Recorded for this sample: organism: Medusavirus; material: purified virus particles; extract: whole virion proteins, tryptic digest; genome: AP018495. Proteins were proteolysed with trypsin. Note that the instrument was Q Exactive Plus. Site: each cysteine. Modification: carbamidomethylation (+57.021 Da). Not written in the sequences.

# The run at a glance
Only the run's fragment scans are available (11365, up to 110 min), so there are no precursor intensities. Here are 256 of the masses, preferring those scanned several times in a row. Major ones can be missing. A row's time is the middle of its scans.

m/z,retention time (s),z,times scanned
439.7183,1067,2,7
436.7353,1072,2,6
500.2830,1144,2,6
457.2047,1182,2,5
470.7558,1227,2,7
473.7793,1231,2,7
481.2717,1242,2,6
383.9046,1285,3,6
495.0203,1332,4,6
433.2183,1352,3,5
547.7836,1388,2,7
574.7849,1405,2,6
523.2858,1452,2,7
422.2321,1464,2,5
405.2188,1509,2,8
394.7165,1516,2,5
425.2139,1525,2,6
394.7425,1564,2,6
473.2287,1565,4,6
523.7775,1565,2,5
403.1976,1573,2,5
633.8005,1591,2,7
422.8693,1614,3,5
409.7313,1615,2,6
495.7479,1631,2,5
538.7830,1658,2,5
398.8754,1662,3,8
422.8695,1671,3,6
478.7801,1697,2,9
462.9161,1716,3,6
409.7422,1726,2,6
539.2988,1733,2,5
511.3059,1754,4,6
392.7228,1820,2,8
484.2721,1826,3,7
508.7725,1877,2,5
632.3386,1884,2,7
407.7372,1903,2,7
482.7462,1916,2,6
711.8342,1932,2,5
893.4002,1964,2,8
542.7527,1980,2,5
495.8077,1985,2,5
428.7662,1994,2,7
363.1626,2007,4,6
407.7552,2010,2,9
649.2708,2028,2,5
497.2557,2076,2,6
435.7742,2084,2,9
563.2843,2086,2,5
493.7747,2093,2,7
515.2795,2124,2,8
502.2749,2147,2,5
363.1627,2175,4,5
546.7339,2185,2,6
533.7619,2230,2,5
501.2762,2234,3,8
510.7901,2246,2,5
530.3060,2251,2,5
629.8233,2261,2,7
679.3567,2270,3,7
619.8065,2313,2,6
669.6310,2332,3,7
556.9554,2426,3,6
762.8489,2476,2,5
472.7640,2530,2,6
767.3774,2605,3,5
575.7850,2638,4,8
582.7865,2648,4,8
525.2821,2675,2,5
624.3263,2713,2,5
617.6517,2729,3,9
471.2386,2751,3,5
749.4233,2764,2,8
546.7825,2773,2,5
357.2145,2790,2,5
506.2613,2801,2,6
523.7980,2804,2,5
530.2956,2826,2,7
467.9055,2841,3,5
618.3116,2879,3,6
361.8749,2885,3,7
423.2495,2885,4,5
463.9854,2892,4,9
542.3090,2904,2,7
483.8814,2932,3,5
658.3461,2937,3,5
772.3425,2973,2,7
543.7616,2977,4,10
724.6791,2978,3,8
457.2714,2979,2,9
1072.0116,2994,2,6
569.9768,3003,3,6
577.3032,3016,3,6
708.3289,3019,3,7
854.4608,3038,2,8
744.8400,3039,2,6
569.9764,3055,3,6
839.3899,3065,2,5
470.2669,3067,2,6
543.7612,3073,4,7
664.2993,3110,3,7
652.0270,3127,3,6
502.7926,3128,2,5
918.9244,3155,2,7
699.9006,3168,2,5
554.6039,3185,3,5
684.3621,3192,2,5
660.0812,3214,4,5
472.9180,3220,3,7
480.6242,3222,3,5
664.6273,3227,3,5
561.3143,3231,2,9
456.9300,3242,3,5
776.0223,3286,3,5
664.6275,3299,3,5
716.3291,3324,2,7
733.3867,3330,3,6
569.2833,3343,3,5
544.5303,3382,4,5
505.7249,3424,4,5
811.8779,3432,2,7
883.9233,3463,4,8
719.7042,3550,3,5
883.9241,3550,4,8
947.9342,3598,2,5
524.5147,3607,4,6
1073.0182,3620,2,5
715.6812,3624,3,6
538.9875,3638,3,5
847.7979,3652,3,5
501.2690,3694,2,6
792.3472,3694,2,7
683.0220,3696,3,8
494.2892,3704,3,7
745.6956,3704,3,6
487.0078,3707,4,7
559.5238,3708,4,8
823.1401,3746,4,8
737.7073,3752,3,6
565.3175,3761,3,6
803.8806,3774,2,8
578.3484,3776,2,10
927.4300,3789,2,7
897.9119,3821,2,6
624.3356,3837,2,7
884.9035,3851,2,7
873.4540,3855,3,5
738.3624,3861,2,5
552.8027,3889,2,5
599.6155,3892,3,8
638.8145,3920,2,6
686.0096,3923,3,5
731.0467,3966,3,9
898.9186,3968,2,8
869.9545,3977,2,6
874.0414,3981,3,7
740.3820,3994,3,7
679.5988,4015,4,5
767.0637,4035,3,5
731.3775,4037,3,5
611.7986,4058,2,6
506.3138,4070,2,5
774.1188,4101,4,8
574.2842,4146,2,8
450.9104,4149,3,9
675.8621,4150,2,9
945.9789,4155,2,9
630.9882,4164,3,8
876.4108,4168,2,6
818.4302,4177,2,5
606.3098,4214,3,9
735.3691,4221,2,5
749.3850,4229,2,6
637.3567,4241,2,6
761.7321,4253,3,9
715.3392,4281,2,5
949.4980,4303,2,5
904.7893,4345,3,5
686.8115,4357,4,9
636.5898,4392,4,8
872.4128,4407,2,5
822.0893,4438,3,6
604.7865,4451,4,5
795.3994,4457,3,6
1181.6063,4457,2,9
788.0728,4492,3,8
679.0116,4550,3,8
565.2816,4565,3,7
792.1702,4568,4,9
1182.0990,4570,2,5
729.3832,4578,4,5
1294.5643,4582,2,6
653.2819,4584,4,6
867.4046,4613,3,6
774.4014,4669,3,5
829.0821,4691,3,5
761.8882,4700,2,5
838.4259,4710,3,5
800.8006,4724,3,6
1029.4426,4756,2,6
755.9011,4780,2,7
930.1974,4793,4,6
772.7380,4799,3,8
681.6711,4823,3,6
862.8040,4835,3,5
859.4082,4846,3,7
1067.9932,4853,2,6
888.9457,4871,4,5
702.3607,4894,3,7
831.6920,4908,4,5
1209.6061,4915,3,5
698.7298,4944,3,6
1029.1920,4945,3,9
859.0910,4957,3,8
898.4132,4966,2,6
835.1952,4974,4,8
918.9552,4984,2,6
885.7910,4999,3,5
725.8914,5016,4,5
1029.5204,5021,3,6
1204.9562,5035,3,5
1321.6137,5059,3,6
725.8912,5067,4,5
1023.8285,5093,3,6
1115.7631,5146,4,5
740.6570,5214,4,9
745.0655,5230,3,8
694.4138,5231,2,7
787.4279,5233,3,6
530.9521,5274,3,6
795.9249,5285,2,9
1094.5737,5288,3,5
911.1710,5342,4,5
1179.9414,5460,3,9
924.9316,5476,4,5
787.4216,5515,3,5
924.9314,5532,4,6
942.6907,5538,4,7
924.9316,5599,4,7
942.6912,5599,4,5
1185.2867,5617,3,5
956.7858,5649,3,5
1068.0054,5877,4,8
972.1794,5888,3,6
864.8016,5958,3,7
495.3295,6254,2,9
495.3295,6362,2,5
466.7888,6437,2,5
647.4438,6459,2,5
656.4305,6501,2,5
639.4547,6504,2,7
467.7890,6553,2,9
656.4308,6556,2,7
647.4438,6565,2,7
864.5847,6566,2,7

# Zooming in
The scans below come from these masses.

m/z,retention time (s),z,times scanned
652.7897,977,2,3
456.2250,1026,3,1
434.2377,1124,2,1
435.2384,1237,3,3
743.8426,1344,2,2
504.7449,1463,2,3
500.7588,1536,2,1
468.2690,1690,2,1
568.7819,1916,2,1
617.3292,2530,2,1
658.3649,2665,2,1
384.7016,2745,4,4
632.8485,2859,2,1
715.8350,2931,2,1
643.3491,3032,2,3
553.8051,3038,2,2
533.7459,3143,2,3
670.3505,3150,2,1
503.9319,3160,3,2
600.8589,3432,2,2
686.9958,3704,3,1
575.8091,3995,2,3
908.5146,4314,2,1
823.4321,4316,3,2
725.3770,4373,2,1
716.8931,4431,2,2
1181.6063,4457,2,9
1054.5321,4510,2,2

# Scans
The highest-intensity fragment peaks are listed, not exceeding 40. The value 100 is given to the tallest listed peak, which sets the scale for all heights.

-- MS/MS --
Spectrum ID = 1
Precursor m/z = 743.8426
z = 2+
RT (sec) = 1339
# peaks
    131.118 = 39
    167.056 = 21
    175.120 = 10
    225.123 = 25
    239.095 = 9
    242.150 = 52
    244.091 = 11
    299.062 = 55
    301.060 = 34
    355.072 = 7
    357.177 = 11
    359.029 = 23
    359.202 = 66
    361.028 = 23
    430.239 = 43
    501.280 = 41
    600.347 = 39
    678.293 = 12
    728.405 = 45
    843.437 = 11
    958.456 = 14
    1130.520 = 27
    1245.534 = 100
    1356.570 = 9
Marked peaks:
  175.120 y1
  225.123 b2-NH3
  242.150 b2
  244.091 int. QD
  357.177 b3
  359.202 y3
  430.239 y4
  501.280 y5
  600.347 y6
  678.293 y14-H2O^2
  728.405 y8
  843.437 y9
  958.456 y10
  1130.520 y12
  1245.534 y13
  1356.570 y14-NH3
Possible identities:
1) IQDGDDDGAVAAPSR	99%

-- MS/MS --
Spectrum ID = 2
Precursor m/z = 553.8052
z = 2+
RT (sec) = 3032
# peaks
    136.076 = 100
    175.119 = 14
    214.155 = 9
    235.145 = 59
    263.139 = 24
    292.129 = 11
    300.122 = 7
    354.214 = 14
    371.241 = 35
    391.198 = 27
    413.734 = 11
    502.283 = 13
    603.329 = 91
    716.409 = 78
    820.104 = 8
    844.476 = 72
Marked peaks:
  136.076 imm Y
  175.119 y1
  235.145 a2
  263.139 b2
  292.129 int. YQ
  354.214 y3-NH3
  371.241 y3
  391.198 b3
  413.734 y7-H2O^2
  502.283 y4
  603.329 y5
  716.409 y6
  844.476 y7
Possible identities:
1) VYQITMPVR	99%

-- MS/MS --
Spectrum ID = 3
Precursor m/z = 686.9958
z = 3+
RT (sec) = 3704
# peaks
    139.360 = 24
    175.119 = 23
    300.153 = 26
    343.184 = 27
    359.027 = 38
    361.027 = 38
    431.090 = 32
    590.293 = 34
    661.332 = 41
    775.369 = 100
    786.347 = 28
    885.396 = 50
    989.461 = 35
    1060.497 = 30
Marked peaks:
  175.119 y1
  590.293 y5
  661.332 y6
  775.369 y7
  885.396 b9
  989.461 y9
  1060.497 y10
Possible identities:
1) AAQEEVDAALADVNAQESAR with an M+1 precursor	90%

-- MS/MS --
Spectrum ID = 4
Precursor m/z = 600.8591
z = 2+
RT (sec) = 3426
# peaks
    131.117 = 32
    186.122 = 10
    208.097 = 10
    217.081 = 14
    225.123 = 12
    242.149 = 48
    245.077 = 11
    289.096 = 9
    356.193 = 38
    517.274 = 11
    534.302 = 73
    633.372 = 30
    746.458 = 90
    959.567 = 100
Marked peaks:
  225.123 b2-NH3
  242.149 b2
  356.193 b3
  517.274 y4-NH3
  534.302 y4
  633.372 y5
  746.458 y6
  959.567 y8
Possible identities:
1) IQNVLVPYVR	99%

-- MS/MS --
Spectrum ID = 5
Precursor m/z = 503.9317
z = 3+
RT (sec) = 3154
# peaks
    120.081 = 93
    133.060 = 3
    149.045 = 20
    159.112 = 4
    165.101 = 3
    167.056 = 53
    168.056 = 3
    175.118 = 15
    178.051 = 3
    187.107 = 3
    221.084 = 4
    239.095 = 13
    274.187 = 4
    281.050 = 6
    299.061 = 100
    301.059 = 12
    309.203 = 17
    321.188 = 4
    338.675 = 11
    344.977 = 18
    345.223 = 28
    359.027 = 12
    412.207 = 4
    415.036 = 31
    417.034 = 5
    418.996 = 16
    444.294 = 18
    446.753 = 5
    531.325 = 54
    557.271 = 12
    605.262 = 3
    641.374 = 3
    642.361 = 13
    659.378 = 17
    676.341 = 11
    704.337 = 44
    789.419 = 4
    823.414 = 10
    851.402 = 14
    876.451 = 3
Marked peaks:
  120.081 imm F
  175.118 y1
  187.107 a2
  274.187 y2
  321.188 y6-H2O^2
  345.223 y3
  444.294 y4
  531.325 y5
  557.271 b5
  641.374 y6-H2O
  642.361 y6-NH3
  659.378 y6
  676.341 a6
  704.337 b6
  789.419 y7-NH3
  851.402 b7
Possible identities:
1) VDRDAFFQSVAVR	99%

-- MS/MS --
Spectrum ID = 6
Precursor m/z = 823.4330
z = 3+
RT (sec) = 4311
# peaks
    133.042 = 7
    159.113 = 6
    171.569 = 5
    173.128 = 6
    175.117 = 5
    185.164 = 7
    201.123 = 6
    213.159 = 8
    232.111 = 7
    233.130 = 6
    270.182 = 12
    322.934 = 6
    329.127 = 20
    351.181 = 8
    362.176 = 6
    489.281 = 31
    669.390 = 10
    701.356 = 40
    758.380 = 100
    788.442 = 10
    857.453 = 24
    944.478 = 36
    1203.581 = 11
Marked peaks: nothing assigned
Possible identities: not identified

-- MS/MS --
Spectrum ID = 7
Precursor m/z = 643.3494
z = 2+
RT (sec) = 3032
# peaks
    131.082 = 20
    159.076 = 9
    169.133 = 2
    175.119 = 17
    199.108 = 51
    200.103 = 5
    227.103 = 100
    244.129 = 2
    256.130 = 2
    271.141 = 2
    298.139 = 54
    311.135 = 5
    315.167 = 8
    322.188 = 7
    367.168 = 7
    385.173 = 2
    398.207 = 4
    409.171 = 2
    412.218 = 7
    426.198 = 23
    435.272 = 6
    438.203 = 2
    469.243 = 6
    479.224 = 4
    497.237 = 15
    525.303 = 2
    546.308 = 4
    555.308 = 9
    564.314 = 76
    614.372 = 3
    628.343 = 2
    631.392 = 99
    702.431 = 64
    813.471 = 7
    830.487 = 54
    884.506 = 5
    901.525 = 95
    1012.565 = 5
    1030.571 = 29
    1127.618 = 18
Marked peaks:
  131.082 a2
  159.076 b2
  175.119 y1
  199.108 int. PE-CO
  200.103 int. AQ
  227.103 int. PE
  256.130 b3
  271.141 int. AQA
  298.139 int. APE
  322.188 y2
  385.173 b4
  426.198 int. PEAQ
  435.272 y3
  438.203 b5-H2O
  497.237 int. PEAQA
  555.308 y10-H2O^2
  564.314 y10^2
  614.372 y5-NH3
  631.392 y5
  702.431 y6
  830.487 y7
  884.506 y8-NH3
  901.525 y8
  1012.565 y9-H2O
  1030.571 y9
  1127.618 y10
Possible identities:
1) SAPEAQAPVLFR	99%

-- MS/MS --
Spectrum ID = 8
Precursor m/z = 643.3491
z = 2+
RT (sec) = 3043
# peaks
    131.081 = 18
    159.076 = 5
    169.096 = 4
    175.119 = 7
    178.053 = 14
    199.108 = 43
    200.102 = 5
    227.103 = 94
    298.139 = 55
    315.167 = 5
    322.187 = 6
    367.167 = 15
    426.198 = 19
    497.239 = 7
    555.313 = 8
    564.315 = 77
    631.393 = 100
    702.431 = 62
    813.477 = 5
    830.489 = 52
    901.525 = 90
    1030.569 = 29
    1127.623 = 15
The same precursor as scan 7 and at about the same time. The peaks in common include that scan's y2, y5, y6, y7, y8, y9, y10 and y10^2.
Marked peaks:
  131.081 a2
  159.076 b2
  169.096 int. AP
  175.119 y1
  199.108 int. PE-CO
  200.102 int. AQ
  227.103 int. PE
  298.139 int. APE
  322.187 y2
  426.198 int. PEAQ
  497.239 int. PEAQA
  555.313 y10-H2O^2
  564.315 y10^2
  631.393 y5
  702.431 y6
  830.489 y7
  901.525 y8
  1030.569 y9
  1127.623 y10
Possible identities:
1) SAPEAQAPVLFR	99%

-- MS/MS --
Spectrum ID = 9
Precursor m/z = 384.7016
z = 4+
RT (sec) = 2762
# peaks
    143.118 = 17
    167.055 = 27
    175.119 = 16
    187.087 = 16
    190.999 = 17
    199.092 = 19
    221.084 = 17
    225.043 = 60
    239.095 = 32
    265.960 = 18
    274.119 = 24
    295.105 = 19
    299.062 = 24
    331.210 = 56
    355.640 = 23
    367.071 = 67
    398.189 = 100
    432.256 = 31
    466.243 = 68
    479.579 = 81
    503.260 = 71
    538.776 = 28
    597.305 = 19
Marked peaks: nothing assigned
Possible identities: no peptide assigned

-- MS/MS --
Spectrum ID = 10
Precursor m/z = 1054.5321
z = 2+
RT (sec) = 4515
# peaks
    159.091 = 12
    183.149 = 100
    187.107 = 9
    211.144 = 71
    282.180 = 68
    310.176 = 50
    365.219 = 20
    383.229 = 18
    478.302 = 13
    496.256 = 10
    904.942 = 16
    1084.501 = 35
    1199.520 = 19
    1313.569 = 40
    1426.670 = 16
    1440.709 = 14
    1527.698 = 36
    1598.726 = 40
Marked peaks:
  159.091 imm W
  183.149 int. IP-CO
  187.107 b2
  211.144 int. IP
  282.180 b3-H2O
  310.176 y2
  383.229 int. PIAT
  496.256 y3
  904.942 y16^2
  1084.501 y9
  1199.520 y10
  1313.569 y11
  1426.670 y12
  1440.709 b14
  1527.698 y13
  1598.726 y14
Possible identities:
1) VSIPIATLNDGEETTAWYK	99%

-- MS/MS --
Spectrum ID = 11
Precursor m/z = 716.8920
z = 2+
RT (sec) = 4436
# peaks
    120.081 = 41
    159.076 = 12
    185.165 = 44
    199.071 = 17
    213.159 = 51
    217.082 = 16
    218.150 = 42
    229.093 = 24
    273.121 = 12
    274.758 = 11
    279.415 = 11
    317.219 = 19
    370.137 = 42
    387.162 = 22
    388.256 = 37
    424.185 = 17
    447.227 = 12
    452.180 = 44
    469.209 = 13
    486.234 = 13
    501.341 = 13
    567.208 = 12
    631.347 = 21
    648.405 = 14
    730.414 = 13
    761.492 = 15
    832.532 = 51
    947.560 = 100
Marked peaks:
  120.081 imm F
  159.076 b2
  218.150 y2
  229.093 int. NN
  273.121 b3
  317.219 y3
  370.137 b4-NH3
  387.162 b4
  388.256 y4
  447.227 int. DALF
  469.209 b5-NH3
  486.234 b5
  501.341 y5
  648.405 y6
  761.492 y7
  832.532 y8
  947.560 y9
Possible identities:
1) TGNNVDALFLAVAK	99%

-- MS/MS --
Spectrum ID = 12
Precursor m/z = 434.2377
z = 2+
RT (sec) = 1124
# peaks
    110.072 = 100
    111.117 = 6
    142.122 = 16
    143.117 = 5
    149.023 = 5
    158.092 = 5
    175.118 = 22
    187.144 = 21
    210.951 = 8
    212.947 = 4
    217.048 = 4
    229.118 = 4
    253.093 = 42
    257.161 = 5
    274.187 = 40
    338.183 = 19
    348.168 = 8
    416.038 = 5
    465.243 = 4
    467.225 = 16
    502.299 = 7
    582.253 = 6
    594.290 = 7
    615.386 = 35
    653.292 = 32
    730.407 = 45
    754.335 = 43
Marked peaks:
  110.072 imm H
  158.092 y1-NH3
  175.118 y1
  229.118 int. DI
  253.093 b2
  257.161 y2-NH3
  274.187 y2
  338.183 a3
  348.168 b3-H2O
  502.299 y4
  594.290 b5
  615.386 y5
  730.407 y6
Possible identities:
1) HDIIDVR	98%

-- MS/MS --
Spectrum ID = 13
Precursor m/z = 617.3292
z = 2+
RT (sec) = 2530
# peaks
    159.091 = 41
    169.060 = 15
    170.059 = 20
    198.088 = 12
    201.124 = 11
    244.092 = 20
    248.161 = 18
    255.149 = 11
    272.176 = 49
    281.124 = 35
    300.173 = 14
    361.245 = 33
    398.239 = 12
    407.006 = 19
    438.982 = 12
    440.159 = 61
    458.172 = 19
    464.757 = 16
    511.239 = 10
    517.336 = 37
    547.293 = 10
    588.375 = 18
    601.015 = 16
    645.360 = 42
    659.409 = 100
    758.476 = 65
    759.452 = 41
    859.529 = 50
Marked peaks:
  169.060 b2-H2O
  201.124 int. TV
  244.092 b3
  248.161 y2
  361.245 y3
  458.172 b5-H2O
  517.336 y5
  588.375 y6
  659.409 y7
  758.476 y8
  859.529 y9
Possible identities:
1) EGGMTVAAGVITK	99%

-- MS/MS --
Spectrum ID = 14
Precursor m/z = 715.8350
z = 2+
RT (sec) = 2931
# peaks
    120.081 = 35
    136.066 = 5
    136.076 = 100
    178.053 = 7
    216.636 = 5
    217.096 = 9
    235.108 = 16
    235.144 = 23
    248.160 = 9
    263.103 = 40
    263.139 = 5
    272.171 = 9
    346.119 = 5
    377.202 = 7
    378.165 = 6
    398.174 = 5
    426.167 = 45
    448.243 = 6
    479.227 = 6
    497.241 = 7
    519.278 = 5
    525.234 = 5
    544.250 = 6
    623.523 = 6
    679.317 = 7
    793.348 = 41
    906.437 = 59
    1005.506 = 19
Marked peaks:
  120.081 imm F
  136.076 imm Y
  235.108 a2
  235.144 int. YV-CO
  248.160 y2
  263.103 b2
  263.139 int. YV
  346.119 int. NCA
  377.202 y3
  378.165 int. DYV
  398.174 a3
  426.167 b3
  448.243 y4
  497.241 a4
  519.278 y5
  525.234 b4
  793.348 y7
  906.437 y8
  1005.506 y9
Possible identities:
1) FDYVINCAAETK	99%

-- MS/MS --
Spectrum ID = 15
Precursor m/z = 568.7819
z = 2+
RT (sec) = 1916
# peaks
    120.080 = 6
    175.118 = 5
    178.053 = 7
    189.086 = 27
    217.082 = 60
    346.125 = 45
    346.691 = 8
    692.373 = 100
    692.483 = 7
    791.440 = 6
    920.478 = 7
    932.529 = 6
Marked peaks:
  175.118 y1
  189.086 a2
  217.082 b2
  346.125 b3
  346.691 y6^2
  692.373 y6
  791.440 y7
  920.478 y8
Possible identities:
1) SEEVPYAVSR	80%

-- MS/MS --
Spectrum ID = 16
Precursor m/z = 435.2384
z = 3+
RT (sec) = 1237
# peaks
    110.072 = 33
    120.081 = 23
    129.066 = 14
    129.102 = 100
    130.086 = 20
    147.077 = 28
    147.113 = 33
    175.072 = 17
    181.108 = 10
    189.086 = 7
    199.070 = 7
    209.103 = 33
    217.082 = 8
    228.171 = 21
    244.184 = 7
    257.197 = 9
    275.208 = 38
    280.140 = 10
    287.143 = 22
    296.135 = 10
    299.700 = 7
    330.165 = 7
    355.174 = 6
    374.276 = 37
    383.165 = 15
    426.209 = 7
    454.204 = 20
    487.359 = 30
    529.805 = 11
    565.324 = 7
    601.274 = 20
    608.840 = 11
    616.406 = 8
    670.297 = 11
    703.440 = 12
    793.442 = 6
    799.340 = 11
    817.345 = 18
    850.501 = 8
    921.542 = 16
Marked peaks:
  110.072 imm H
  120.081 imm F
  129.102 y1-H2O
  130.086 y1-NH3
  147.077 a2
  147.113 y1
  175.072 b2
  181.108 int. AH-CO
  189.086 int. SE-CO
  199.070 int. SE-H2O
  209.103 int. AH
  217.082 int. SE
  228.171 int. VK
  244.184 y4^2
  257.197 y2-H2O
  275.208 y2
  280.140 int. AHA
  296.135 int. SAH
  299.700 y5-H2O^2
  330.165 int. SEI
  355.174 a4
  374.276 y3
  383.165 b4
  426.209 a5
  454.204 b5
  487.359 y4
  529.805 y9^2
  565.324 y10^2
  601.274 b6
  608.840 y11^2
  616.406 y5
  670.297 b7-H2O
  703.440 y6
  799.340 b8-H2O
  817.345 b8
  850.501 y7
  921.542 y8
Possible identities:
1) SSAHAFSEIVKK	99%

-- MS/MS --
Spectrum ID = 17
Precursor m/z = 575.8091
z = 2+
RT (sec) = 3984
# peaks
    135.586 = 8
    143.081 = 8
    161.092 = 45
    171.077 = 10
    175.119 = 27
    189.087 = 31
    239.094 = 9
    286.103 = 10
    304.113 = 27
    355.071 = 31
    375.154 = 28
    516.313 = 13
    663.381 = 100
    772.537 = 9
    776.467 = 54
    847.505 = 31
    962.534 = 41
Marked peaks:
  161.092 a2
  171.077 b2-H2O
  175.119 y1
  189.087 b2
  286.103 b3-H2O
  304.113 b3
  375.154 b4
  516.313 y4
  663.381 y5
  776.467 y6
  847.505 y7
  962.534 y8
Possible identities:
1) TSDAIFEVLR	99%

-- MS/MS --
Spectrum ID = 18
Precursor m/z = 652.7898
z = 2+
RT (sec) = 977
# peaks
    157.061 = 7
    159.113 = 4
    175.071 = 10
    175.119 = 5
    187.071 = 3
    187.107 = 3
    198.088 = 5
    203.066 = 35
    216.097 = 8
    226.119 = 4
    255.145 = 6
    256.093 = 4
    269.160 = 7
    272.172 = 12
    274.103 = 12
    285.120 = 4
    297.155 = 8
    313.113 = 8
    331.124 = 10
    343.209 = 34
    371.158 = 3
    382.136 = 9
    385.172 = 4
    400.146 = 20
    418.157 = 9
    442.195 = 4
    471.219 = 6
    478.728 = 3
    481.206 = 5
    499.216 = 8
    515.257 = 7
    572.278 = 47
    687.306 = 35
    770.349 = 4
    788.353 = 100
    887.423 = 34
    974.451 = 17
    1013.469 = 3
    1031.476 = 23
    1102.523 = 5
Marked peaks:
  159.113 int. SV-CO
  175.071 a2
  175.119 y1
  187.071 int. DA
  187.107 int. SV
  198.088 int. AGS-H2O
  203.066 b2
  216.097 int. AGS
  255.145 y2-NH3
  256.093 b3-H2O
  272.172 y2
  274.103 b3
  313.113 b4-H2O
  331.124 b4
  343.209 y3
  400.146 b5-H2O
  418.157 b5
  478.728 y10-H2O^2
  499.216 b6-H2O
  515.257 y5
  572.278 y6
  687.306 y7
  770.349 y8-H2O
  788.353 y8
  887.423 y9
  974.451 y10
  1013.469 y11-H2O
  1031.476 y11
Possible identities:
1) SDAGSVTDGGDAPR	99%

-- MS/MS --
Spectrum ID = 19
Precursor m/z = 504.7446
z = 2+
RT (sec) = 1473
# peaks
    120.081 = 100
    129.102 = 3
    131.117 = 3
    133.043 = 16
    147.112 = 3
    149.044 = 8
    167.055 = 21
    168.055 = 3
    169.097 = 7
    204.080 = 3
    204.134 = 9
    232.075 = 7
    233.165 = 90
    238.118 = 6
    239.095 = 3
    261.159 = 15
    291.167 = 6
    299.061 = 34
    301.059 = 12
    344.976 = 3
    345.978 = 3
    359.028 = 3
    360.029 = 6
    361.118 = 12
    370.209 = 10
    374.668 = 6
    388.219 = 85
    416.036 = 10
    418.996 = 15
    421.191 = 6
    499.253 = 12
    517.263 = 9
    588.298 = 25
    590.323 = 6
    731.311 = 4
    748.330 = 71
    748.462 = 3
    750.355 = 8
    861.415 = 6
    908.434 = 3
Marked peaks:
  120.081 imm F
  129.102 y1-H2O
  133.043 imm C(cam)
  147.112 y1
  204.080 int. CA-CO
  204.134 y2
  232.075 int. CA
  233.165 a2
  261.159 b2
  291.167 y3
  361.118 int. CAE
  370.209 y4-H2O
  374.668 y7^2
  388.219 y4
  421.191 b3
  499.253 y5-H2O
  517.263 y5
  588.298 y6
  748.330 y7
  861.415 y8
Possible identities:
1) FLCAEPSGK	99%

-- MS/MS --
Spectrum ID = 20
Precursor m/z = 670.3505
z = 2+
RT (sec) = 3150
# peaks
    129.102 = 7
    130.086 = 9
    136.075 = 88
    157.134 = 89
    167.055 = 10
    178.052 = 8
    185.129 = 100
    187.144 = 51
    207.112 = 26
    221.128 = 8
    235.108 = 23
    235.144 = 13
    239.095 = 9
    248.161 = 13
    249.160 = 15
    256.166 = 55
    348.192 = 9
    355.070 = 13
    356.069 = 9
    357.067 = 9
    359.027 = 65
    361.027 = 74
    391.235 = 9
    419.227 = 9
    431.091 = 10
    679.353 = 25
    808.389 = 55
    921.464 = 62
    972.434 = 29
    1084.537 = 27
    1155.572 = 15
Marked peaks:
  129.102 y1-H2O
  130.086 y1-NH3
  136.075 imm Y
  157.134 a2
  185.129 b2
  207.112 int. AY-CO
  235.108 int. AY
  248.161 y2
  256.166 b3
  348.192 int. LAY
  391.235 a4
  419.227 b4
  808.389 y7
  921.464 y8
  1084.537 y9
  1155.572 y10
Possible identities:
1) ALAYLECSAITK	99%

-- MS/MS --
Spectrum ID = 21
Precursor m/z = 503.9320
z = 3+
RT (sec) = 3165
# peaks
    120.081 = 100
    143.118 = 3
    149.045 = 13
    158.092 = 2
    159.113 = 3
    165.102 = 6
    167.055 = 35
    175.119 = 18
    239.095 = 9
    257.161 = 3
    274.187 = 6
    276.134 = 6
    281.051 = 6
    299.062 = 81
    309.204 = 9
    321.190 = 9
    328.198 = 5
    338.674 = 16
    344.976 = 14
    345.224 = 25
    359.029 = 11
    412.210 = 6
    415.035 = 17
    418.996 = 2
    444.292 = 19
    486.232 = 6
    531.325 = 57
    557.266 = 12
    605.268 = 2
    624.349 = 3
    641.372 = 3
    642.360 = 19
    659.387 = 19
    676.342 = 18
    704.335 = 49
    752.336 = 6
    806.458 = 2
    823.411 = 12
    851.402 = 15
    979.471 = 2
Same precursor as scan 5 and at about the same time. Shared peaks include that scan's b6, b7, y1, y2, y3, y4, y5 and y6.
Marked peaks:
  120.081 imm F
  158.092 y1-NH3
  175.119 y1
  257.161 y2-NH3
  274.187 y2
  276.134 int. FQ
  321.190 y6-H2O^2
  328.198 y3-NH3
  345.224 y3
  444.292 y4
  486.232 b4
  531.325 y5
  557.266 b5
  641.372 y6-H2O
  642.360 y6-NH3
  659.387 y6
  676.342 a6
  704.335 b6
  806.458 y7
  823.411 a7
  851.402 b7
  979.471 b8
Possible identities:
1) VDRDAFFQSVAVR	99%

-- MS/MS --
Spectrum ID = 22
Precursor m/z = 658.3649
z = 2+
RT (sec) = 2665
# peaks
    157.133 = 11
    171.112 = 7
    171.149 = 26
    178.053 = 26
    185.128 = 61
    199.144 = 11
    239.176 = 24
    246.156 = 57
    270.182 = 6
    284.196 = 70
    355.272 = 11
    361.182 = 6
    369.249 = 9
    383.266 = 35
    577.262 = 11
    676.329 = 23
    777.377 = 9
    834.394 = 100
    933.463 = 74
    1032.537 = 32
Marked peaks:
  157.133 a2
  171.112 int. AV
  171.149 int. VV-CO
  185.128 b2
  199.144 int. VV
  246.156 y2
  270.182 int. AVV
  284.196 b3
  355.272 a4
  361.182 y3
  369.249 int. AVVV
  383.266 b4
  577.262 y5
  676.329 y6
  777.377 y7
  834.394 y8
  933.463 y9
  1032.537 y10
Possible identities:
1) IAVVVGTVTDDAR	99%

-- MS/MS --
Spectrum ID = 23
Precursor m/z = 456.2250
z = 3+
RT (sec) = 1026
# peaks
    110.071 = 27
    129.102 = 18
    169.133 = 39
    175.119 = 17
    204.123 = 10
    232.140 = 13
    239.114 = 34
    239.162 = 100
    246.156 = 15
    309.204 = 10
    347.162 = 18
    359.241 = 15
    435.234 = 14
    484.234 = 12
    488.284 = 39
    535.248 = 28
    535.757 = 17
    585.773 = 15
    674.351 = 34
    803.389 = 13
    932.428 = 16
Marked peaks:
  110.071 imm H
  169.133 a2
  175.119 y1
  239.114 int. TH
  246.156 y2
  347.162 b6^2
  359.241 y3
  435.234 b4
  488.284 y4
  535.248 y9^2
  585.773 y10^2
  674.351 y6
  803.389 y7
  932.428 y8
Possible identities:
1) PVTHEEGEELAR	99%

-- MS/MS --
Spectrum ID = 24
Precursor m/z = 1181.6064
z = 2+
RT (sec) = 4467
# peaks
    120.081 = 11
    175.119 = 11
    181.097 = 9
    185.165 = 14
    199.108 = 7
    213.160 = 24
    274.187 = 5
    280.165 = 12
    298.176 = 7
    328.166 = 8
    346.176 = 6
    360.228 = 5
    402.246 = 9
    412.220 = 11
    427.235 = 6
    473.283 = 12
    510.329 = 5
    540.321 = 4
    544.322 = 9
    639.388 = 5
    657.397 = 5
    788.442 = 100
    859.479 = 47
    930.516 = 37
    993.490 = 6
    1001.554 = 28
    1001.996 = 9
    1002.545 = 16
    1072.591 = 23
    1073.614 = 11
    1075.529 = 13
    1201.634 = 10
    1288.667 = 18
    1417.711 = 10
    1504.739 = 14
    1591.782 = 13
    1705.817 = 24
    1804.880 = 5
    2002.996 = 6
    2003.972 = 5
Marked peaks: nothing assigned
Possible identities: no confident match

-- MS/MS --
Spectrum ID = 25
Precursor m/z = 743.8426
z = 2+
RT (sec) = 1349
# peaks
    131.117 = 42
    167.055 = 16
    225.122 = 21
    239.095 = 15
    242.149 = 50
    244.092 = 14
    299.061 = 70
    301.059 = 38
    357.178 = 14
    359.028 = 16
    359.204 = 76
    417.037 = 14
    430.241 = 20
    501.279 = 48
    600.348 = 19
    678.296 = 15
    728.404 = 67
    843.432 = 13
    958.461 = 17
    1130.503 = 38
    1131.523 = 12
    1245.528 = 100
Same precursor as scan 1 and at about the same time. Recurring here: that scan's y4, y5, y6, y8, y9, y10, y12 and y13.
Marked peaks:
  225.122 b2-NH3
  242.149 b2
  244.092 int. QD
  357.178 b3
  359.204 y3
  430.241 y4
  501.279 y5
  600.348 y6
  678.296 y14-H2O^2
  728.404 y8
  843.432 y9
  958.461 y10
  1130.503 y12
  1245.528 y13
Possible identities:
1) IQDGDDDGAVAAPSR	99%

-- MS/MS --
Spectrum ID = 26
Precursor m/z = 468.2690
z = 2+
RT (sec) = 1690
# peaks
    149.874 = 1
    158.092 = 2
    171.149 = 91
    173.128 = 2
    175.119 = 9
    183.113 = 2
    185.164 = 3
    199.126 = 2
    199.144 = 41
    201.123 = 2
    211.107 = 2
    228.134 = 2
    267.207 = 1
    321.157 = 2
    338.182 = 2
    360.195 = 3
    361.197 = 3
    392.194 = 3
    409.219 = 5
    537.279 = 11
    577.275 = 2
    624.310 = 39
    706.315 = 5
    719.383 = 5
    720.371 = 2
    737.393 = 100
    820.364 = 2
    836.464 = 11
Marked peaks:
  158.092 y1-NH3
  171.149 a2
  173.128 int. LS-CO
  175.119 y1
  183.113 int. LS-H2O
  199.144 b2
  201.123 int. LS
  321.157 y2-NH3
  338.182 y2
  360.195 y6-H2O^2
  392.194 y3-NH3
  409.219 y3
  537.279 y4
  624.310 y5
  719.383 y6-H2O
  720.371 y6-NH3
  737.393 y6
  836.464 y7
Possible identities:
1) VVLSQAYR	99%

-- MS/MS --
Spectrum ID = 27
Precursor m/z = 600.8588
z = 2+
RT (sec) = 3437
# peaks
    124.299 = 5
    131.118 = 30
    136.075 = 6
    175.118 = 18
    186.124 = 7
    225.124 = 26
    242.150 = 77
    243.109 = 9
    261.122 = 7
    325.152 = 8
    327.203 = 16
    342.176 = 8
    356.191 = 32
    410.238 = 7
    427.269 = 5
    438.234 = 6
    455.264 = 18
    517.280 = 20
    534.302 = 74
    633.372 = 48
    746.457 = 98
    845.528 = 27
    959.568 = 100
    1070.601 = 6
The same precursor as scan 4 and at about the same time. Recurring here: scan 4's b2, b3, y4, y5, y6 and y8.
Marked peaks:
  136.075 imm Y
  175.118 y1
  225.124 b2-NH3
  242.150 b2
  243.109 int. QN
  261.122 int. PY
  327.203 int. NVL
  342.176 int. QNV
  356.191 b3
  427.269 a4
  438.234 b4-NH3
  455.264 b4
  517.280 y4-NH3
  534.302 y4
  633.372 y5
  746.457 y6
  845.528 y7
  959.568 y8
  1070.601 y9-NH3
Possible identities:
1) IQNVLVPYVR	99%

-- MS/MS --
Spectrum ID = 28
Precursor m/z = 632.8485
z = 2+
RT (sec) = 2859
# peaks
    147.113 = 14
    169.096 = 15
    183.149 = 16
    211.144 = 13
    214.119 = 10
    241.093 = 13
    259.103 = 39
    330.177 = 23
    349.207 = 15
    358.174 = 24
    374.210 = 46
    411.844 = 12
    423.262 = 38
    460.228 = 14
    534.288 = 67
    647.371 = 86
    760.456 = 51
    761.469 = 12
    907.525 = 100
Marked peaks:
  147.113 y1
  214.119 int. NV
  241.093 b3-H2O
  259.103 b3
  330.177 a4
  349.207 y3
  358.174 b4
  534.288 y5
  647.371 y6
  760.456 y7
  907.525 y8
Possible identities:
1) GSNVFIIGQTTK	99%

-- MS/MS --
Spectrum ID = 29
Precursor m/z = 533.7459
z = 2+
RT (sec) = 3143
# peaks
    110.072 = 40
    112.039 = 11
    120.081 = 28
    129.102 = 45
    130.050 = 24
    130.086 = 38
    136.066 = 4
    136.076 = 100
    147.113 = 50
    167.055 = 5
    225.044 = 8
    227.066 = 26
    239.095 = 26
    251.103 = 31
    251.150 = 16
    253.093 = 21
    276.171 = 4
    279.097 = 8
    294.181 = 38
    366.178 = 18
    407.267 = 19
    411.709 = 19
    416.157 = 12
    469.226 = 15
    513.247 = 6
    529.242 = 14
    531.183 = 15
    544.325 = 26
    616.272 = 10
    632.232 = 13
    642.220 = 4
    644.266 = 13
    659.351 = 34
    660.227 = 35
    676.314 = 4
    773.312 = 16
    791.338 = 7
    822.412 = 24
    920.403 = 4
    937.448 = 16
Marked peaks:
  110.072 imm H
  120.081 imm F
  129.102 y1-H2O
  130.050 b1
  130.086 y1-NH3
  136.076 imm Y
  147.113 y1
  227.066 b2-H2O
  251.103 int. DY-CO
  251.150 int. HL
  253.093 int. DH
  276.171 y2-H2O
  279.097 int. DY
  294.181 y2
  366.178 int. DHL
  407.267 y3
  411.709 y6^2
  416.157 int. YDH
  469.226 y7^2
  513.247 int. DHLF
  529.242 int. YDHL
  531.183 int. DYDH
  544.325 y4
  632.232 a5
  642.220 b5-H2O
  659.351 y5
  660.227 b5
  773.312 b6
  822.412 y6
  937.448 y7
Possible identities:
1) [Acetyl]-SDYDHLFK	99%

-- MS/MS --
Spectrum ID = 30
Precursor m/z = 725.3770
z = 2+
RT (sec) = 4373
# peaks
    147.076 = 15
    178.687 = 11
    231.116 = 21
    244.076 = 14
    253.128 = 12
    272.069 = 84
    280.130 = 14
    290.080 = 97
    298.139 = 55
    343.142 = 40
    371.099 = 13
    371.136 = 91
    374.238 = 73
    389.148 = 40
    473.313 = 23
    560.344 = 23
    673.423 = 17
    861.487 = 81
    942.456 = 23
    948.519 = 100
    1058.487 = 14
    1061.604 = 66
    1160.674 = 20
Marked peaks:
  272.069 b2-H2O
  290.080 b2
  371.136 b3-H2O
  374.238 y4
  389.148 b3
  473.313 y5
  560.344 y6
  673.423 y7
  861.487 y9
  948.519 y10
  1058.487 b10-H2O
  1061.604 y11
  1160.674 y12
Possible identities:
1) ECVLSGMLSVGGLK	99%

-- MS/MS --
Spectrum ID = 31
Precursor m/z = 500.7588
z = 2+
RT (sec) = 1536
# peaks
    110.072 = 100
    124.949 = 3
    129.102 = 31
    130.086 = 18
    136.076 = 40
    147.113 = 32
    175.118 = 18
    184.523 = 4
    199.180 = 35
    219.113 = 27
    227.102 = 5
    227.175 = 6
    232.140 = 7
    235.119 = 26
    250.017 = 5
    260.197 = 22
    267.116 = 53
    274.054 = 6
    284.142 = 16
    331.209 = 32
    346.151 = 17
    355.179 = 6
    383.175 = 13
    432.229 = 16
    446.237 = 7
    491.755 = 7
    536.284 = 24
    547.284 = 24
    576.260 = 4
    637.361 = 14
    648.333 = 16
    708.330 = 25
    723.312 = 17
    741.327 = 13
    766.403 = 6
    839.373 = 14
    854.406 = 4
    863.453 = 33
Marked peaks:
  110.072 imm H
  129.102 y1-H2O
  130.086 y1-NH3
  147.113 y1
  227.102 int. PE
  235.119 b2
  260.197 y2
  346.151 b3-H2O
  432.229 y7^2
  491.755 precursor-H2O^2
  637.361 y5
  723.312 b6-H2O
  741.327 b6
  766.403 y6
  854.406 b7
  863.453 y7
Possible identities:
1) HPEFTELK	99%

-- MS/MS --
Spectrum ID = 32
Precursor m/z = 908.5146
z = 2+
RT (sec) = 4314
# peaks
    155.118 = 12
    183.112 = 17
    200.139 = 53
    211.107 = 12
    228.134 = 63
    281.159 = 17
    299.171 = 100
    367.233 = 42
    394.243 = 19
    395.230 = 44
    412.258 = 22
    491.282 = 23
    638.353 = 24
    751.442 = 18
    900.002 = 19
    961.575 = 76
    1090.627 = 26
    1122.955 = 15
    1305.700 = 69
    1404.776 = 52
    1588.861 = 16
Marked peaks:
  200.139 a2
  211.107 b2-NH3
  228.134 b2
  281.159 b3-H2O
  299.171 b3
  394.243 b4-H2O
  395.230 b4-NH3
  412.258 b4
  491.282 y5
  638.353 y6
  751.442 y7
  900.002 precursor-NH3^2
  961.575 y9
  1090.627 y10
  1305.700 y12
  1404.776 y13
Possible identities:
1) QVAIVSQEPILFSGSIK	99%

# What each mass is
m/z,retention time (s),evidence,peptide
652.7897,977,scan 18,SDAGSVTDGGDAPR
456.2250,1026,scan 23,PVTHEEGEELAR
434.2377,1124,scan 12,HDIIDVR
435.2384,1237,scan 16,SSAHAFSEIVKK
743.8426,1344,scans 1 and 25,IQDGDDDGAVAAPSR
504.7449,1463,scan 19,FLCAEPSGK
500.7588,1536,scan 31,HPEFTELK
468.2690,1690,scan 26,VVLSQAYR
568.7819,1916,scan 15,SEEVPYAVSR (uncertain)
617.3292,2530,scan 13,EGGMTVAAGVITK
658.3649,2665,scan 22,IAVVVGTVTDDAR
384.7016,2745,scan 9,unlabelled
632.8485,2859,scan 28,GSNVFIIGQTTK
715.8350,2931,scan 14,FDYVINCAAETK
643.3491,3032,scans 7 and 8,SAPEAQAPVLFR
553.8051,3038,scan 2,VYQITMPVR
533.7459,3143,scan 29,[Acetyl]-SDYDHLFK
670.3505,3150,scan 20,ALAYLECSAITK
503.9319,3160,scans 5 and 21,VDRDAFFQSVAVR
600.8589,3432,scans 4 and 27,IQNVLVPYVR
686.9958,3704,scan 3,AAQEEVDAALADVNAQESAR with an M+1 precursor
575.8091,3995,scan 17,TSDAIFEVLR
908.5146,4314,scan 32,QVAIVSQEPILFSGSIK
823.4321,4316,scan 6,unlabelled
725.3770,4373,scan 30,ECVLSGMLSVGGLK
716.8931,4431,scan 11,TGNNVDALFLAVAK
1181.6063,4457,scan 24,unlabelled
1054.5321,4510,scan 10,VSIPIATLNDGEETTAWYK